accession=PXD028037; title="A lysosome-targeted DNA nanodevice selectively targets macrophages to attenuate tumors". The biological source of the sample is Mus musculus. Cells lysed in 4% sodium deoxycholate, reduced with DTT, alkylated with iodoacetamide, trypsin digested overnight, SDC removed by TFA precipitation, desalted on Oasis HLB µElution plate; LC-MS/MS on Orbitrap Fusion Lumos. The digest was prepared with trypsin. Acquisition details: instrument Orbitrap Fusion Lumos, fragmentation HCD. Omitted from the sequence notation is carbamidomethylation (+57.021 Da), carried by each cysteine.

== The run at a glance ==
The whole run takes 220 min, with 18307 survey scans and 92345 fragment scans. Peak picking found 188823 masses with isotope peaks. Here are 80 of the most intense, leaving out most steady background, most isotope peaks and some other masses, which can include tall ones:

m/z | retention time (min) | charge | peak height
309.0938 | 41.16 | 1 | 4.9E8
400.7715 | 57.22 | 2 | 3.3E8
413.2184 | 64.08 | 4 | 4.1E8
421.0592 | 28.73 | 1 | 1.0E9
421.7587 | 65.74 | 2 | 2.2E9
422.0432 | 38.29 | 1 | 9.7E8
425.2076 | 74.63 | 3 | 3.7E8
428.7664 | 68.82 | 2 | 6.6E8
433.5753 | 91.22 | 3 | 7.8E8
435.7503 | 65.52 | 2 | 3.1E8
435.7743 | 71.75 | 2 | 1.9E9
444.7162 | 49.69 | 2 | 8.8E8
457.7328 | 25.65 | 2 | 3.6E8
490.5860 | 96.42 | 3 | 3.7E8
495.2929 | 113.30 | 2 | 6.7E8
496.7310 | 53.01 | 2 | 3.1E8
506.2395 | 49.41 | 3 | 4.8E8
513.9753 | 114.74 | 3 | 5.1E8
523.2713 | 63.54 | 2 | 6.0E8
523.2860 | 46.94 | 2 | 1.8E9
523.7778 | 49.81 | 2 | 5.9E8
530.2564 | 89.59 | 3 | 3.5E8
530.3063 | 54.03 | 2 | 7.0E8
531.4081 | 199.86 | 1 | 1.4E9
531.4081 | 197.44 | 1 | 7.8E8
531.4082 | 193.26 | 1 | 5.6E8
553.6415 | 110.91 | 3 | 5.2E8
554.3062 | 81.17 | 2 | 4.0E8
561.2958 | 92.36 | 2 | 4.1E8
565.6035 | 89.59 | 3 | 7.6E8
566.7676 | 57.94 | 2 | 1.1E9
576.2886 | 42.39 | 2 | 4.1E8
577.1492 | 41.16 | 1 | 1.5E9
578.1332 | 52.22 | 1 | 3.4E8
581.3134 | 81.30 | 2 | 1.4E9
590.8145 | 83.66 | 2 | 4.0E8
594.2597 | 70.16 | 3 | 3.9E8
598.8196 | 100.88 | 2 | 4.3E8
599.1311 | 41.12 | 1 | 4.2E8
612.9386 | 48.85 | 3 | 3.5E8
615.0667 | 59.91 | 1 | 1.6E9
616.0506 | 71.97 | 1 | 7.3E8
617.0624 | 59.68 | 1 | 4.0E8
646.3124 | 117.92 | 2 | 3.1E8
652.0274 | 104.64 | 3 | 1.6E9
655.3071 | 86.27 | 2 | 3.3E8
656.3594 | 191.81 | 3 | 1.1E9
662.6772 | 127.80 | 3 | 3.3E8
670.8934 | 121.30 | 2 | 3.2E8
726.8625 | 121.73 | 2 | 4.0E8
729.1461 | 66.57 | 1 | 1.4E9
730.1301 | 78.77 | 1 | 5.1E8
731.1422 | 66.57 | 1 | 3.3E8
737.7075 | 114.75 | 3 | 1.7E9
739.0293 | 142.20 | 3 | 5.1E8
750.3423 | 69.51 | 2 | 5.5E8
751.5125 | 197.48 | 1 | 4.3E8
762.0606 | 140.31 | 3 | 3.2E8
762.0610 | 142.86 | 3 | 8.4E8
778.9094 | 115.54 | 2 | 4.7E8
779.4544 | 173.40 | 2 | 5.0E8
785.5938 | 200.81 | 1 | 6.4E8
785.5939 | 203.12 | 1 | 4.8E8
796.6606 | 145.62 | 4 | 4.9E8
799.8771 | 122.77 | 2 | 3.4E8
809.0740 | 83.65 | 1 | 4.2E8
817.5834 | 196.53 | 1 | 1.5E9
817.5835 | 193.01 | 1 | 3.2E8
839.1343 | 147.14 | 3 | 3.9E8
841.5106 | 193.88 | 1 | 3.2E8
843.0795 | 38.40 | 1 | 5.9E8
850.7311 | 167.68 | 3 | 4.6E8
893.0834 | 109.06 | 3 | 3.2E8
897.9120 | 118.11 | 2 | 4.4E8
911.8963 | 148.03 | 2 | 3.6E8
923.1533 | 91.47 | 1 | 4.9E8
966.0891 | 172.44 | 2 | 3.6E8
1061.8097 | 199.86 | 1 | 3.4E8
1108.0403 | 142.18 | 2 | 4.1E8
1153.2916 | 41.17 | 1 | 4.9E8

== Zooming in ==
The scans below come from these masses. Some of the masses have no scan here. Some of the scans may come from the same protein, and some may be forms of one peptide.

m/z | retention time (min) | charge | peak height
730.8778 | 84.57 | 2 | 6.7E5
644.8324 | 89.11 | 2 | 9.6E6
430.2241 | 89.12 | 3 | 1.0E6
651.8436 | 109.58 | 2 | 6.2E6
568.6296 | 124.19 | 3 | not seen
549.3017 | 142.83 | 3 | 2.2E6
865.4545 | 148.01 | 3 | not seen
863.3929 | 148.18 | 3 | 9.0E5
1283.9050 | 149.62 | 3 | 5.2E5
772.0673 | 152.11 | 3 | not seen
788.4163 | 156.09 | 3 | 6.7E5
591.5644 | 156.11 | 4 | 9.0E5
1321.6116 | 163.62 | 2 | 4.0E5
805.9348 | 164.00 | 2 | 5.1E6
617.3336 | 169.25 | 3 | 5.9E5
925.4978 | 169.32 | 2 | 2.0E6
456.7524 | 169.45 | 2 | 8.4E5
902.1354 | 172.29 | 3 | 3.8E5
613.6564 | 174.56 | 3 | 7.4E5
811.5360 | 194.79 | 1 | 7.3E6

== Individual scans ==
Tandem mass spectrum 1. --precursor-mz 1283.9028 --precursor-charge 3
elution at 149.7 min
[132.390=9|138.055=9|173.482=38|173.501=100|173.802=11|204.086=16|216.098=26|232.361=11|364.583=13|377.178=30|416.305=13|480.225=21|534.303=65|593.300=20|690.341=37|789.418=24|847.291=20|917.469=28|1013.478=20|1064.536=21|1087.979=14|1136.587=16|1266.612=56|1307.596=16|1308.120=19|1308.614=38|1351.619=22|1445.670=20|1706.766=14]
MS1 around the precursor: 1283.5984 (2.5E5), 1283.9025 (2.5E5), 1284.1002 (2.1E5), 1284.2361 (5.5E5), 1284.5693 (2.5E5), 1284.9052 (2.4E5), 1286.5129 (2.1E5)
Assignment: SQEDEEEISTSPGVSEFVSDAFDTCSLNQEDLRK with an M+1 precursor
Match probability: 25%
Other candidates: SQEDEEEISTSPGVSEFVSDAFDTCSLN(deam)QEDLRK [20%]; SQEDEEEISTSPGVSEFVSDAFDTCSLNQ(deam)EDLRK [15%]
From: Synapse-associated protein 1 (Syap1, Q9D5V6), if the peptide is right
Labelled peaks (best match): 216.098 -> b2, 847.291 -> b7, 1307.596 -> y23^2, 416.305 -> y3

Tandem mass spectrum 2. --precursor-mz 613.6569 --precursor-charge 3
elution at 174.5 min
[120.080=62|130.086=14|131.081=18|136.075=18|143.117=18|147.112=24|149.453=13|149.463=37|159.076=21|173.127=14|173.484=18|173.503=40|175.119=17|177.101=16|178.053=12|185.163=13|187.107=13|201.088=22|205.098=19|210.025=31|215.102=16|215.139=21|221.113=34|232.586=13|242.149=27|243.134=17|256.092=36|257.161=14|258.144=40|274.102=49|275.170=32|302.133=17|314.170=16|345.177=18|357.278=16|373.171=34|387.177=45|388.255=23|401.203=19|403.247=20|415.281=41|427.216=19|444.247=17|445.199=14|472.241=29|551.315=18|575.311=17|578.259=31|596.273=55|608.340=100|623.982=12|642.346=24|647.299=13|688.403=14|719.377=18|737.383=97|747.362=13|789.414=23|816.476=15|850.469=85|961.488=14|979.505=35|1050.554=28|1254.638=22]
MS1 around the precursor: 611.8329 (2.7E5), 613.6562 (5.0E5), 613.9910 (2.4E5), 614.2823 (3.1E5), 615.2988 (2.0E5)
Assignment: ASDVVLGFAELEGYLQK
Match probability: 99%
From: Galactose mutarotase (Galm, Q8K157)
Labelled peaks: 608.340 -> y5, 737.383 -> y6, 850.469 -> y7, 120.080 -> immonium F, 274.102 -> b3, 258.144 -> y2-17, 256.092 -> b3-18, 979.505 -> y8, 373.171 -> b4, 275.170 -> y2, 472.241 -> b5, 1050.554 -> y9, 242.149 -> int LQ, 147.112 -> y1, 642.346 -> b7, 789.414 -> b8, 388.255 -> y3, 201.088 -> int AE, 1254.638 -> y11, 215.139 -> int EL-28, 159.076 -> b2, 401.203 -> int SDVV, 205.098 -> int GF, 131.081 -> a2, 719.377 -> y6-18, 551.315 -> y4, 136.075 -> immonium Y, 345.177 -> a4, 302.133 -> int SDV, 243.134 -> int EL, 444.247 -> a5, 177.101 -> int GF-28, 215.102 -> int DV, 314.170 -> int DVV, 257.161 -> y2-18, 130.086 -> y1-17, 961.488 -> y8-18, 187.107 -> int DV-28

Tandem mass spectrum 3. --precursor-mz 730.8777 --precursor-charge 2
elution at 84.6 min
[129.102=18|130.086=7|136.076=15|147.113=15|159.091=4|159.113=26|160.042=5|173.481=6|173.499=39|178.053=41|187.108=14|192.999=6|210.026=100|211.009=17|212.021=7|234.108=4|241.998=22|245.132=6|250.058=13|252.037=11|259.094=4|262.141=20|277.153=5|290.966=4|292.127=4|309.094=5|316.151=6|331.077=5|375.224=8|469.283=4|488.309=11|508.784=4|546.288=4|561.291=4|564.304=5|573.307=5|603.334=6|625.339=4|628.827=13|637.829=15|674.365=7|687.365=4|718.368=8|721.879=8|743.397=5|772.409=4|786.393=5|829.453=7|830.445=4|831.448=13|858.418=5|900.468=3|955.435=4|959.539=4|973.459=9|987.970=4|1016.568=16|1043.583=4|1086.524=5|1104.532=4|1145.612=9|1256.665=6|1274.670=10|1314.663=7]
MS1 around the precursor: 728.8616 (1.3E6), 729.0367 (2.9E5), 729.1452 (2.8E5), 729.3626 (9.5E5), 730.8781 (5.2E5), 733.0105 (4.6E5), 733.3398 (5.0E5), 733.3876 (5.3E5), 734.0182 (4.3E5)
Assignment: SVEEGKIDDILDK
Match probability: 99%
From: Synapse-associated protein 1 (Syap1, Q9D5V6)
Labelled peaks: 159.113 -> a2, 262.141 -> y2, 129.102 -> y1-18, 1016.568 -> y9, 637.829 -> y11^2, 147.113 -> y1, 187.108 -> b2, 628.827 -> y11-18^2, 831.448 -> y7, 488.309 -> y4, 1274.670 -> y11, 973.459 -> b9, 1145.612 -> y10, 718.368 -> y6, 721.879 -> prec-18^2, 375.224 -> y3, 1314.663 -> b12, 130.086 -> y1-17, 316.151 -> b3, 603.334 -> y5, 564.304 -> y10-18^2, 743.397 -> b7, 1086.524 -> b10, 858.418 -> b8, 573.307 -> y10^2, 959.539 -> y8, 508.784 -> y9^2, 955.435 -> b9-18, 687.365 -> y12^2

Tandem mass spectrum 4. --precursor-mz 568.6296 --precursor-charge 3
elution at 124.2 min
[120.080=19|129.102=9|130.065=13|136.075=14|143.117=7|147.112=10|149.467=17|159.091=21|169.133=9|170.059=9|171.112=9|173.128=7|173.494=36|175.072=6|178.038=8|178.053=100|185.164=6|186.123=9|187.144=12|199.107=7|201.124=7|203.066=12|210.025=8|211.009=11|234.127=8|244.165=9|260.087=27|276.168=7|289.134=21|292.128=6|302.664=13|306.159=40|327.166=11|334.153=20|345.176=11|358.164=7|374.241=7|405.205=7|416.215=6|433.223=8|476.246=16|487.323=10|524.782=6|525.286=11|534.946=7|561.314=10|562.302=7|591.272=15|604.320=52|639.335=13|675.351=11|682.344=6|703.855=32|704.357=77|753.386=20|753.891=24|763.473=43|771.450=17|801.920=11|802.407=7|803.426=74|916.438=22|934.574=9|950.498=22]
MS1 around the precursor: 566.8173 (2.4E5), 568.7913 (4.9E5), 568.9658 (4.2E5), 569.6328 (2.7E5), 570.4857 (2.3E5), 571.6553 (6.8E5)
Assignment: TPVEEVPAAIAPFQGR + a sodium ion in place of a proton (+21.982 Da) (site open)
Match probability: 40%
From: Splicing factor 3B subunit 3 (Sf3b3, Q921M3), if the peptide is right
Labelled peaks: 604.320 -> y5, 703.855 -> y13^2, 753.891 -> y14^2+i, 916.438 -> b9, 753.386 -> y14^2, 120.080 -> immonium F, 639.335 -> y12^2, 302.664 -> y5^2, 801.920 -> y15^2, 675.351 -> y6, 171.112 -> a2, 199.107 -> b2, 534.946 -> y15^3

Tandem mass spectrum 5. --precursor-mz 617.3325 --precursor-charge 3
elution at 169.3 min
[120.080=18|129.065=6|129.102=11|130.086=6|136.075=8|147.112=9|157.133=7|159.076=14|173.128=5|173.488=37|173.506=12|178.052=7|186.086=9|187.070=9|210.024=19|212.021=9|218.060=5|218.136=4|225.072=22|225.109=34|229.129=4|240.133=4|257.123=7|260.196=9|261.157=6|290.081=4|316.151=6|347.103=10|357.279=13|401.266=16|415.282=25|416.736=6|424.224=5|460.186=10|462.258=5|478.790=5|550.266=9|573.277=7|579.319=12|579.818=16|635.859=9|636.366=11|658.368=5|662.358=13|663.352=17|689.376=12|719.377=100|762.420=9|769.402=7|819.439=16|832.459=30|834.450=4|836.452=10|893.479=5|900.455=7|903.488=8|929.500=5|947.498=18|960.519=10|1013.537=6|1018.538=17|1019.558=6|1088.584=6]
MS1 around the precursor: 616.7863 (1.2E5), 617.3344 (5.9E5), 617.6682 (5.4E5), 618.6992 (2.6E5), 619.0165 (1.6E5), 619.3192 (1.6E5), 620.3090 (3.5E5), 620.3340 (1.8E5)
Assignment: (pyro)-QKYFLVGAGAIGCELLK
Match probability: 99%
From: Ubiquitin-like modifier-activating enzyme 1 (Uba1, Q02053) (or a close relative)
Labelled peaks: 719.377 -> y6, 832.459 -> y7, 120.080 -> immonium F, 947.498 -> b9, 663.352 -> b5, 1018.538 -> b10, 819.439 -> b7, 662.358 -> y5, 129.102 -> y1-18, 460.186 -> int IGCE, 960.519 -> y9, 347.103 -> int GCE, 147.112 -> y1, 186.086 -> int GAG, 762.420 -> b6, 260.196 -> y2, 550.266 -> b4, 136.075 -> immonium Y, 903.488 -> y8, 257.123 -> int GAGA, 1013.537 -> y10-18, 130.086 -> y1-17, 1088.584 -> y11, 129.065 -> int GA, 416.736 -> y7^2, 929.500 -> b9-18, 424.224 -> int YFL, 218.060 -> int GC, 290.081 -> int CE, 240.133 -> b2

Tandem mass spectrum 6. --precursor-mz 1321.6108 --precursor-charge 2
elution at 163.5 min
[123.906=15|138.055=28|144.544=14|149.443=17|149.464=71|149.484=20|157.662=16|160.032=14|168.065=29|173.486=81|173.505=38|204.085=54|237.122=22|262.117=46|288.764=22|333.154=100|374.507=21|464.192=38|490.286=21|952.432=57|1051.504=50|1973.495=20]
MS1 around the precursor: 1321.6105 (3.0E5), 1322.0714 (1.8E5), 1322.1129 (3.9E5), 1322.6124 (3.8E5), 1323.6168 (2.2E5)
Assignment: NFAMIGLGCGEGGEVVVTDMDTIEK
Match probability: 90%
From: Ubiquitin-like modifier-activating enzyme 1 (Uba1, Q02053)
Labelled peaks: 333.154 -> b3, 952.432 -> y8, 1051.504 -> y9, 262.117 -> b2, 464.192 -> b4, 490.286 -> y4

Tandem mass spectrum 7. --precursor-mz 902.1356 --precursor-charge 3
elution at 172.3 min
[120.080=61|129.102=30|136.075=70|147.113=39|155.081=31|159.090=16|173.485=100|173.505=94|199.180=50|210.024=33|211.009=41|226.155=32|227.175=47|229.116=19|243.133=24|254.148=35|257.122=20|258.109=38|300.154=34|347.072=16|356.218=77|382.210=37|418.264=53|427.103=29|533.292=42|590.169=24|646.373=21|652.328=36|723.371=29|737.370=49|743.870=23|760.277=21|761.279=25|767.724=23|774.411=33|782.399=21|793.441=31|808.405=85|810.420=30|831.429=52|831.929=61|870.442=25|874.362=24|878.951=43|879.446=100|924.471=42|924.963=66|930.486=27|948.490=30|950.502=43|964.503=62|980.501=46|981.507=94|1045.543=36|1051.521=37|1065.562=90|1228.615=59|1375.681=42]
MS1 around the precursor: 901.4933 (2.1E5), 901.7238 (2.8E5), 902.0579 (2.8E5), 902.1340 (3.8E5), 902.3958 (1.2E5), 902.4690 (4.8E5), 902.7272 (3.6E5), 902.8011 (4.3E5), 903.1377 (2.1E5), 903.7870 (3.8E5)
Assignment: ILEVYTTQPGVQFYTGNFLDGTLK
Match probability: 99%
From: Galactose mutarotase (Galm, Q8K157)
Labelled peaks: 1065.562 -> y10, 356.218 -> b3, 136.075 -> immonium Y, 964.503 -> y9, 120.080 -> immonium F, 1228.615 -> y11, 418.264 -> y4, 199.180 -> a2, 227.175 -> b2, 878.951 -> y16^2, 1375.681 -> y12, 533.292 -> y5, 147.113 -> y1, 1045.543 -> b9, 254.148 -> int PGV, 793.441 -> y7, 948.490 -> b8, 129.102 -> y1-18, 930.486 -> b8-18, 870.442 -> y16-17^2, 743.870 -> y13-17^2, 646.373 -> y6

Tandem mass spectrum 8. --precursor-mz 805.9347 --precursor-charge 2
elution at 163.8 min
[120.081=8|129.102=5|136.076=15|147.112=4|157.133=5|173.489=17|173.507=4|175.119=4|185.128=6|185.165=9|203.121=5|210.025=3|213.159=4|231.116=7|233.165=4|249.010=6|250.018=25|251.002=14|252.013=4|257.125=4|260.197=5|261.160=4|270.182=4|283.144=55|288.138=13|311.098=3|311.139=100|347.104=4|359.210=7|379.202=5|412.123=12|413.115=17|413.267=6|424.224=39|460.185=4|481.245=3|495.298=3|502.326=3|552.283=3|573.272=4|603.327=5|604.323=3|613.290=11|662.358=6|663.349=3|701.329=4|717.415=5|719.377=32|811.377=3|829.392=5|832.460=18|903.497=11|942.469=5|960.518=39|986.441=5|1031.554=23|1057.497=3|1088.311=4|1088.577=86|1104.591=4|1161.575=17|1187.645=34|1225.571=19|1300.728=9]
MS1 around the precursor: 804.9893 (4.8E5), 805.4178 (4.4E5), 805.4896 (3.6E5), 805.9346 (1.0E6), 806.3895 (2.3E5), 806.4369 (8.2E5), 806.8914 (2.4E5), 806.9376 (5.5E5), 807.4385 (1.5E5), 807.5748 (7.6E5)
Compared with scan 5, this peptide measures about 239.12 Da lighter. Recurring here: that scan's y1, y2, y5, y6, y7, y8, y9 and y11. Moved by the same mass: scan 5's b4 to 311.139 (b2 here), b5 to 424.224 (b3 here).
Assignment: YFLVGAGAIGCELLK
Match probability: 99%
From: Ubiquitin-like modifier-activating enzyme 1 (Uba1, Q02053) (or a close relative)
Labelled peaks: 311.139 -> b2, 1088.577 -> y11, 283.144 -> a2, 960.518 -> y9, 424.224 -> b3, 1187.645 -> y12, 719.377 -> y6, 1031.554 -> y10, 832.460 -> y7, 136.076 -> immonium Y, 903.497 -> y8, 185.165 -> int LV-28, 1300.728 -> y13, 120.081 -> immonium F, 185.128 -> int AI, 662.358 -> y5, 260.197 -> y2, 157.133 -> int AI-28, 129.102 -> y1-18, 347.104 -> int GCE, 257.125 -> int GAGA, 147.112 -> y1, 213.159 -> int LV, 460.185 -> int IGCE, 261.160 -> int FL, 233.165 -> int FL-28, 270.182 -> int LVG, 502.326 -> y4

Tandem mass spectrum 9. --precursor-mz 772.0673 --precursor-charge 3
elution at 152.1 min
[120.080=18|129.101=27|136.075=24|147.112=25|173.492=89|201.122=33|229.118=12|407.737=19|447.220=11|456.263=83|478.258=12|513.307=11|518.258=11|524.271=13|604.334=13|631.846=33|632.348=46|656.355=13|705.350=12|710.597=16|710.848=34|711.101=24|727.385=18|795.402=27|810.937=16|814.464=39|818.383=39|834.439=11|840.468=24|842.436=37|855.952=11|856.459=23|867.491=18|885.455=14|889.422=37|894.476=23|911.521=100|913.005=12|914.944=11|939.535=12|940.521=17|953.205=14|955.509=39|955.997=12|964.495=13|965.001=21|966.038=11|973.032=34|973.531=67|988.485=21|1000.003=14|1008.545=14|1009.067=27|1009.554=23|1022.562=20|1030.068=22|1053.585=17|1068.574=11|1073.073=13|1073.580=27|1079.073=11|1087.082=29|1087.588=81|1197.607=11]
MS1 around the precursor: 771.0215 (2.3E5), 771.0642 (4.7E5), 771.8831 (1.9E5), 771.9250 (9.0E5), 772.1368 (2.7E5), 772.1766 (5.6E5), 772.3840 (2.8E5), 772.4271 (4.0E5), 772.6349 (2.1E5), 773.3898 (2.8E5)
Assignment: LLGDQKVDAILCVAGGWAGGN(deam)AK
Match probability: 80%
From: Dihydropteridine reductase (Qdpr, Q8BVI4), if the peptide is right
Labelled peaks: 818.383 -> y9, 889.422 -> y10, 201.122 -> y2-17, 129.101 -> y1-18, 147.112 -> y1, 894.476 -> y18^2, 988.485 -> y11, 940.521 -> b9, 1053.585 -> b10, 885.455 -> y18-18^2, 447.220 -> y5, 518.258 -> y6

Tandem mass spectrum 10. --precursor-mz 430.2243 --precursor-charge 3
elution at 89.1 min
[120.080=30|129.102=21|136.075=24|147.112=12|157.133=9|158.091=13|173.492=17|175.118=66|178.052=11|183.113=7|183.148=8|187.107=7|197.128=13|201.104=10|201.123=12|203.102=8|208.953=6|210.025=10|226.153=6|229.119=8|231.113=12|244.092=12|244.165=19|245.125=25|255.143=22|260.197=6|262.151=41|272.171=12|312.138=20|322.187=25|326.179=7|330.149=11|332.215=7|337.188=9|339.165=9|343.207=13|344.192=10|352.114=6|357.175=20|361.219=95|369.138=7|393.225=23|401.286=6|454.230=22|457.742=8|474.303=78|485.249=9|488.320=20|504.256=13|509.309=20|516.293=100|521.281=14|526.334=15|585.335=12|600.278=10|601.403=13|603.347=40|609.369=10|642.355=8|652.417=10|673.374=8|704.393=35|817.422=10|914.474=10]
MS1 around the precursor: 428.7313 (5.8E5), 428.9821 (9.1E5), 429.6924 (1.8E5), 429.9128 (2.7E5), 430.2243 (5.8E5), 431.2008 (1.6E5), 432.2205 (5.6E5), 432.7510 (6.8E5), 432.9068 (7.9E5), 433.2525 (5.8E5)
Assignment: LDQPMTEIVSR
Match probability: 99%
From: Ubiquitin-like modifier-activating enzyme 1 (Uba1, Q02053)
Labelled peaks: 361.219 -> y3, 474.303 -> y4, 175.118 -> y1, 262.151 -> y2, 603.347 -> y5, 704.393 -> y6, 245.125 -> y2-17, 454.230 -> b4, 312.138 -> int PMT-18, 357.175 -> b3, 343.207 -> y3-18, 158.091 -> y1-17, 585.335 -> y5-18, 201.123 -> a2, 244.092 -> int DQ, 330.149 -> int PMT, 344.192 -> y3-17, 914.474 -> y8-18, 817.422 -> y7-18, 339.165 -> b3-18, 457.742 -> y8-18^2, 229.119 -> b2, 187.107 -> int VS

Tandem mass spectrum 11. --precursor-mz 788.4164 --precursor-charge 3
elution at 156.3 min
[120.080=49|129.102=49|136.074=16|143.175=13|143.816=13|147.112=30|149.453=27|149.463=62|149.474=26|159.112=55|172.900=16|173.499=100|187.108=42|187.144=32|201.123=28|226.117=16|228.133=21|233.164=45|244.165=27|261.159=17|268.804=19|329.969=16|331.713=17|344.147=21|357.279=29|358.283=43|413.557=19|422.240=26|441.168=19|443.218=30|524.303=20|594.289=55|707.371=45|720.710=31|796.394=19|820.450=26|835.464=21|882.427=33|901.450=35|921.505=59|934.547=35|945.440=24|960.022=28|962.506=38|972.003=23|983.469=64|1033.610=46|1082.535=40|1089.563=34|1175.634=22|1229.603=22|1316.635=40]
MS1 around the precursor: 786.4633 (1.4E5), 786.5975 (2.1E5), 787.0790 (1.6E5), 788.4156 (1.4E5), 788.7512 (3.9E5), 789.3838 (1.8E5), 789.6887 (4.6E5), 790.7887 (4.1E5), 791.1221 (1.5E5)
Against scan 3, the neutral mass is about 902.49 Da heavier. Shared peaks include that scan's b2 and y1. Moved by the same mass, divided by the ion's charge: that scan's y9^2 to 960.022 (y17^2 here).
Assignment: SVEEGKIDDILDKTILGDFQK
Match probability: 90%
From: Synapse-associated protein 1 (Syap1, Q9D5V6)
Labelled peaks: 921.505 -> y8, 594.289 -> y5, 159.112 -> a2, 129.102 -> y1-18, 120.080 -> immonium F, 707.371 -> y6, 187.108 -> b2, 962.506 -> b18-18^2, 147.112 -> y1, 960.022 -> y17^2, 820.450 -> y7, 422.240 -> y3, 344.147 -> int IDD

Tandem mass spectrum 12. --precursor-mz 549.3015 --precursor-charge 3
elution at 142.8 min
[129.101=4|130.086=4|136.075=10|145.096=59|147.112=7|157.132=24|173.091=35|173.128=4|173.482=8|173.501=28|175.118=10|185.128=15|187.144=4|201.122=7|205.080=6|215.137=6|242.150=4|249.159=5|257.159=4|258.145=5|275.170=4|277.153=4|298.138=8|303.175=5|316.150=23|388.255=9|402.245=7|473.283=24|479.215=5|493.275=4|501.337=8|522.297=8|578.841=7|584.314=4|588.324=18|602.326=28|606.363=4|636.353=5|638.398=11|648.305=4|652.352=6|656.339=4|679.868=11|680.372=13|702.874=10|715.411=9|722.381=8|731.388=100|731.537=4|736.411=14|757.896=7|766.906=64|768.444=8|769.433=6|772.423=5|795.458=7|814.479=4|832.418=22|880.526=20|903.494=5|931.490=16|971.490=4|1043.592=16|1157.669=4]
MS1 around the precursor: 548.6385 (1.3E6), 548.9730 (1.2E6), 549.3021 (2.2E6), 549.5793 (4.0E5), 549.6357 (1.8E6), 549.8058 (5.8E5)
Assignment: LAGTQPLEVLEAVQR + a sodium ion in place of a proton (+21.982 Da) (site open)
Match probability: 90%
From: Ubiquitin-like modifier-activating enzyme 1 (Uba1, Q02053)
Labelled peaks: 731.388 -> y13^2, 766.906 -> y14^2, 602.326 -> y5, 473.283 -> y4, 157.132 -> a2, 832.418 -> b8, 588.324 -> y10^2, 931.490 -> b9, 185.128 -> b2, 175.118 -> y1, 702.874 -> y12^2, 715.411 -> y6, 722.381 -> y13-18^2, 402.245 -> y3, 757.896 -> y14-18^2, 652.352 -> y11^2, 303.175 -> y2, 903.494 -> a9, 242.150 -> b3, 814.479 -> y7, 584.314 -> y5-18

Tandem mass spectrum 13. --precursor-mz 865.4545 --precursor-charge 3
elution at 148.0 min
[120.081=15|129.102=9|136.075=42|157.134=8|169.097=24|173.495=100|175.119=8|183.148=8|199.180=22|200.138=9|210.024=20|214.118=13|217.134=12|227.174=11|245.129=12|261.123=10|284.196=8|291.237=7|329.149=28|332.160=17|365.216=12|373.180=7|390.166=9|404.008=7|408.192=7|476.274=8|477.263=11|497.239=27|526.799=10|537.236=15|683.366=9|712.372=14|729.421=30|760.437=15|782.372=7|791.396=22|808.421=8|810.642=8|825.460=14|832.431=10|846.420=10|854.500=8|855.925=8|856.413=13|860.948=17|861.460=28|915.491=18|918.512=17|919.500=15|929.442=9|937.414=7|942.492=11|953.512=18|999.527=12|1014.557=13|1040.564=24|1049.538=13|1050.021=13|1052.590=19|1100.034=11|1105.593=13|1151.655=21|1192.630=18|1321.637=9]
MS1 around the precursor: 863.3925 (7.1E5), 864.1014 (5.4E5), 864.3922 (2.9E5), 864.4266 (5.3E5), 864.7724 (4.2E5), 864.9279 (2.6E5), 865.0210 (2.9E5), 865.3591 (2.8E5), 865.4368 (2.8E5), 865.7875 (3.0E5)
Assignment: RPNSGSLIQVVTTDGKTELTPAYF
Match probability: 90%
From: Dihydropteridine reductase (Qdpr, Q8BVI4)
Labelled peaks: 136.075 -> immonium Y, 329.149 -> y2, 497.239 -> y4, 1040.564 -> b20-18^2, 1151.655 -> b11, 1052.590 -> b10, 953.512 -> b9, 332.160 -> int PAY, 120.081 -> immonium F, 825.460 -> b8, 712.372 -> b7, 477.263 -> b9^2, 942.492 -> b18^2, 526.799 -> b10^2, 808.421 -> b8-17

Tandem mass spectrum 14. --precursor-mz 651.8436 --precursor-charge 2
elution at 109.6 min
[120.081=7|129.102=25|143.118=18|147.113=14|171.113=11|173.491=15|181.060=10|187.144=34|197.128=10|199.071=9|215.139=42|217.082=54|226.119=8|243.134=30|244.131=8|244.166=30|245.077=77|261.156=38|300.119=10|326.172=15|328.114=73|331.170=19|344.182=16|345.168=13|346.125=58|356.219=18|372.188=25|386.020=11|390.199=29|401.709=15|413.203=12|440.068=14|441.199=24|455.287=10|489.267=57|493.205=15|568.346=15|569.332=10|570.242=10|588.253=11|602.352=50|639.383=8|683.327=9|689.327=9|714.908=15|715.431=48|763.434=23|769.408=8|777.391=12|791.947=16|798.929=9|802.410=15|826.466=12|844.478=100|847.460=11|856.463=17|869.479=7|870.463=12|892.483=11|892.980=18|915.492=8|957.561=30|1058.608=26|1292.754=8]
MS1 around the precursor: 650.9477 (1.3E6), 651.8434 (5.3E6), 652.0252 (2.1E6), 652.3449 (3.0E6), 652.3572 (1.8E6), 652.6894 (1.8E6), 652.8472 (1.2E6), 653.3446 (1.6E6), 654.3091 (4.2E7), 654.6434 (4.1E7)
Assignment: DETIEIIVENK
Match probability: 99%
From: Resistin-like alpha (Retnla, Q9EP95)
Labelled peaks: 844.478 -> y7, 245.077 -> b2, 328.114 -> b3-18, 346.125 -> b3, 489.267 -> y4, 217.082 -> a2, 602.352 -> y5, 715.431 -> y6, 215.139 -> int TI, 261.156 -> y2, 187.144 -> int TI-28, 957.561 -> y8, 243.134 -> int IE, 390.199 -> y3, 1058.608 -> y9, 129.102 -> y1-18, 372.188 -> y3-18, 441.199 -> b4-18, 356.219 -> int IEI, 344.182 -> int ETI, 326.172 -> int ETI-18, 147.113 -> y1, 826.466 -> y7-18, 588.253 -> b5, 197.128 -> int TI-18, 570.242 -> b5-18, 455.287 -> int EIIV, 683.327 -> b6-18, 244.131 -> y2-17

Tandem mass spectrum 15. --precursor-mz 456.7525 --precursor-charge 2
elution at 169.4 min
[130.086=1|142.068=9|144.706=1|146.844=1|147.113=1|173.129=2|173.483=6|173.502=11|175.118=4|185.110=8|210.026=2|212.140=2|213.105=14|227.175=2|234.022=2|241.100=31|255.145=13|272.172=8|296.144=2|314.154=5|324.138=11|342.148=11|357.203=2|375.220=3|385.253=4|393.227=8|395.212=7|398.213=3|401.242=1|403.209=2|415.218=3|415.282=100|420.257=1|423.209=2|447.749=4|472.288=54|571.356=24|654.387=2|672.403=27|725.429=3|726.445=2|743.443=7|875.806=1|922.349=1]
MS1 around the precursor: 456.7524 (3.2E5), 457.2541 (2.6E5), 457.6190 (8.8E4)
Assignment: (ac)-MAPSVLPR
Match probability: 85%
Other candidates: (ac)-MAPVSLPR [10%]
From: Cyclin dependent kinase 14 (Cdk14, E9Q9M2)
Labelled peaks (best match): 571.356 -> y5, 255.145 -> y2-17, 342.148 -> b3, 324.138 -> b3-18, 272.172 -> y2, 314.154 -> a3, 385.253 -> y3, 175.118 -> y1, 447.749 -> prec-18^2

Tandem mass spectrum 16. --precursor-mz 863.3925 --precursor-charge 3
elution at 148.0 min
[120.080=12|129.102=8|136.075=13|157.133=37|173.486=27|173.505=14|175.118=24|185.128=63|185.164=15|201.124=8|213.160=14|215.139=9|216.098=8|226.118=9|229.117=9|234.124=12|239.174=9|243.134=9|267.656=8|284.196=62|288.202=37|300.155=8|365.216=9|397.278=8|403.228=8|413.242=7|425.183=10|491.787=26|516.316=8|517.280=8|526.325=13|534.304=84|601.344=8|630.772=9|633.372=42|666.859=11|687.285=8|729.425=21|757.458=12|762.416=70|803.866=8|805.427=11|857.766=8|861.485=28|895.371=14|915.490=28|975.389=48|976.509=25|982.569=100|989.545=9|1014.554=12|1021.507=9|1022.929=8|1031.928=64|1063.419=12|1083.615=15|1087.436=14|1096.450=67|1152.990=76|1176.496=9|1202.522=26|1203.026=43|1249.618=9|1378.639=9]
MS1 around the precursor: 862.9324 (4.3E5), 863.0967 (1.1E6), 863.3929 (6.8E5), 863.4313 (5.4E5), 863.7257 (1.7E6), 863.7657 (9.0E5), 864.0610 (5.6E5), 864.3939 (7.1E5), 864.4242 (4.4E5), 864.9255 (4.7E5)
Assignment: ALVLELCCNDESGEDVEVPYVR, carrying a sodium ion in place of a proton (+21.982 Da) at an undetermined site
Match probability: 90%
From: Ubiquitin-like modifier-activating enzyme 1 (Uba1, Q02053)
Labelled peaks: 534.304 -> y4, 1152.990 -> y19^2, 762.416 -> y6, 1096.450 -> y18^2, 1031.928 -> y17^2, 185.128 -> b2, 284.196 -> b3, 975.389 -> y16^2, 1203.026 -> y20^2+i, 633.372 -> y5, 157.133 -> a2, 861.485 -> y7, 1202.522 -> y20^2, 976.509 -> y8, 175.118 -> y1, 185.164 -> int LV-28, 213.160 -> int LV, 1087.436 -> y18-18^2, 895.371 -> y15^2, 136.075 -> immonium Y, 526.325 -> b5, 243.134 -> int LE, 1378.639 -> y12, 1249.618 -> y11, 229.117 -> int VE, 215.139 -> int LE-28, 201.124 -> int VE-28, 517.280 -> y4-17, 267.656 -> y4^2, 397.278 -> b4, 1022.929 -> y17-18^2

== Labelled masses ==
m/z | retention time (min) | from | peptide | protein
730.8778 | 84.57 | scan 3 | SVEEGKIDDILDK | Syap1
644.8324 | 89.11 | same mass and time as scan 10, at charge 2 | LDQPMTEIVSR | Uba1
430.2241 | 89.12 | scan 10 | LDQPMTEIVSR | Uba1
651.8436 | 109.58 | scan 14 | DETIEIIVENK | Retnla
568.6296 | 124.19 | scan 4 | TPVEEVPAAIAPFQGR plus a sodium ion in place of a proton (+21.982 Da), site not determined (only a guess) | Sf3b3, if the peptide is right
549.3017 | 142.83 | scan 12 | LAGTQPLEVLEAVQR + a sodium ion in place of a proton (+21.982 Da) (site open) | Uba1
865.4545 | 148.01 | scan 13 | RPNSGSLIQVVTTDGKTELTPAYF | Qdpr
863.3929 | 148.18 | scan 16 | ALVLELCCNDESGEDVEVPYVR + a sodium ion in place of a proton (+21.982 Da) (site open) | Uba1
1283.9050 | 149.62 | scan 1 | SQEDEEEISTSPGVSEFVSDAFDTCSLNQEDLRK with an M+1 precursor (only a guess) | Syap1, if the peptide is right
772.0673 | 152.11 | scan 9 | LLGDQKVDAILCVAGGWAGGN(deam)AK (uncertain) | Qdpr, if the peptide is right
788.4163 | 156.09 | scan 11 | SVEEGKIDDILDKTILGDFQK | Syap1
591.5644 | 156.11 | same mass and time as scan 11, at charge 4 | SVEEGKIDDILDKTILGDFQK | Syap1
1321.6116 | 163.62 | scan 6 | NFAMIGLGCGEGGEVVVTDMDTIEK | Uba1
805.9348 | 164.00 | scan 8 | YFLVGAGAIGCELLK | Uba1 (or a close relative)
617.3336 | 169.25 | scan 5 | (pyro)-QKYFLVGAGAIGCELLK | Uba1 (or a close relative)
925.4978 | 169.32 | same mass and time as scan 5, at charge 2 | (pyro)-QKYFLVGAGAIGCELLK | Uba1 (or a close relative)
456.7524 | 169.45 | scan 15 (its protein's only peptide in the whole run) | (ac)-MAPSVLPR | Cdk14 (rests on one peptide)
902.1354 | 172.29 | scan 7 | ILEVYTTQPGVQFYTGNFLDGTLK | Galm
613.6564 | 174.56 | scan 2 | ASDVVLGFAELEGYLQK | Galm
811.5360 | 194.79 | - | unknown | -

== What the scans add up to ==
- Scans 2 and 7: 2 peptides of Galactose mutarotase (Galm, Q8K157). These scans cover residues 52-68 and 268-291 of its 342 residues.
- Scans 3 and 11: 2 peptides of Synapse-associated protein 1 (Syap1, Q9D5V6). These scans cover residues 100-120 of its 365 residues. Scan 1 may belong here too.
- Scans 5, 6, 8, 10, 12 and 16: 6 peptides of Ubiquitin-like modifier-activating enzyme 1 (Uba1, Q02053). These scans cover residues 469-510, 679-693, 1011-1021 and 1033-1054 of its 1058 residues. 2 of the peptides could also come from a close relative.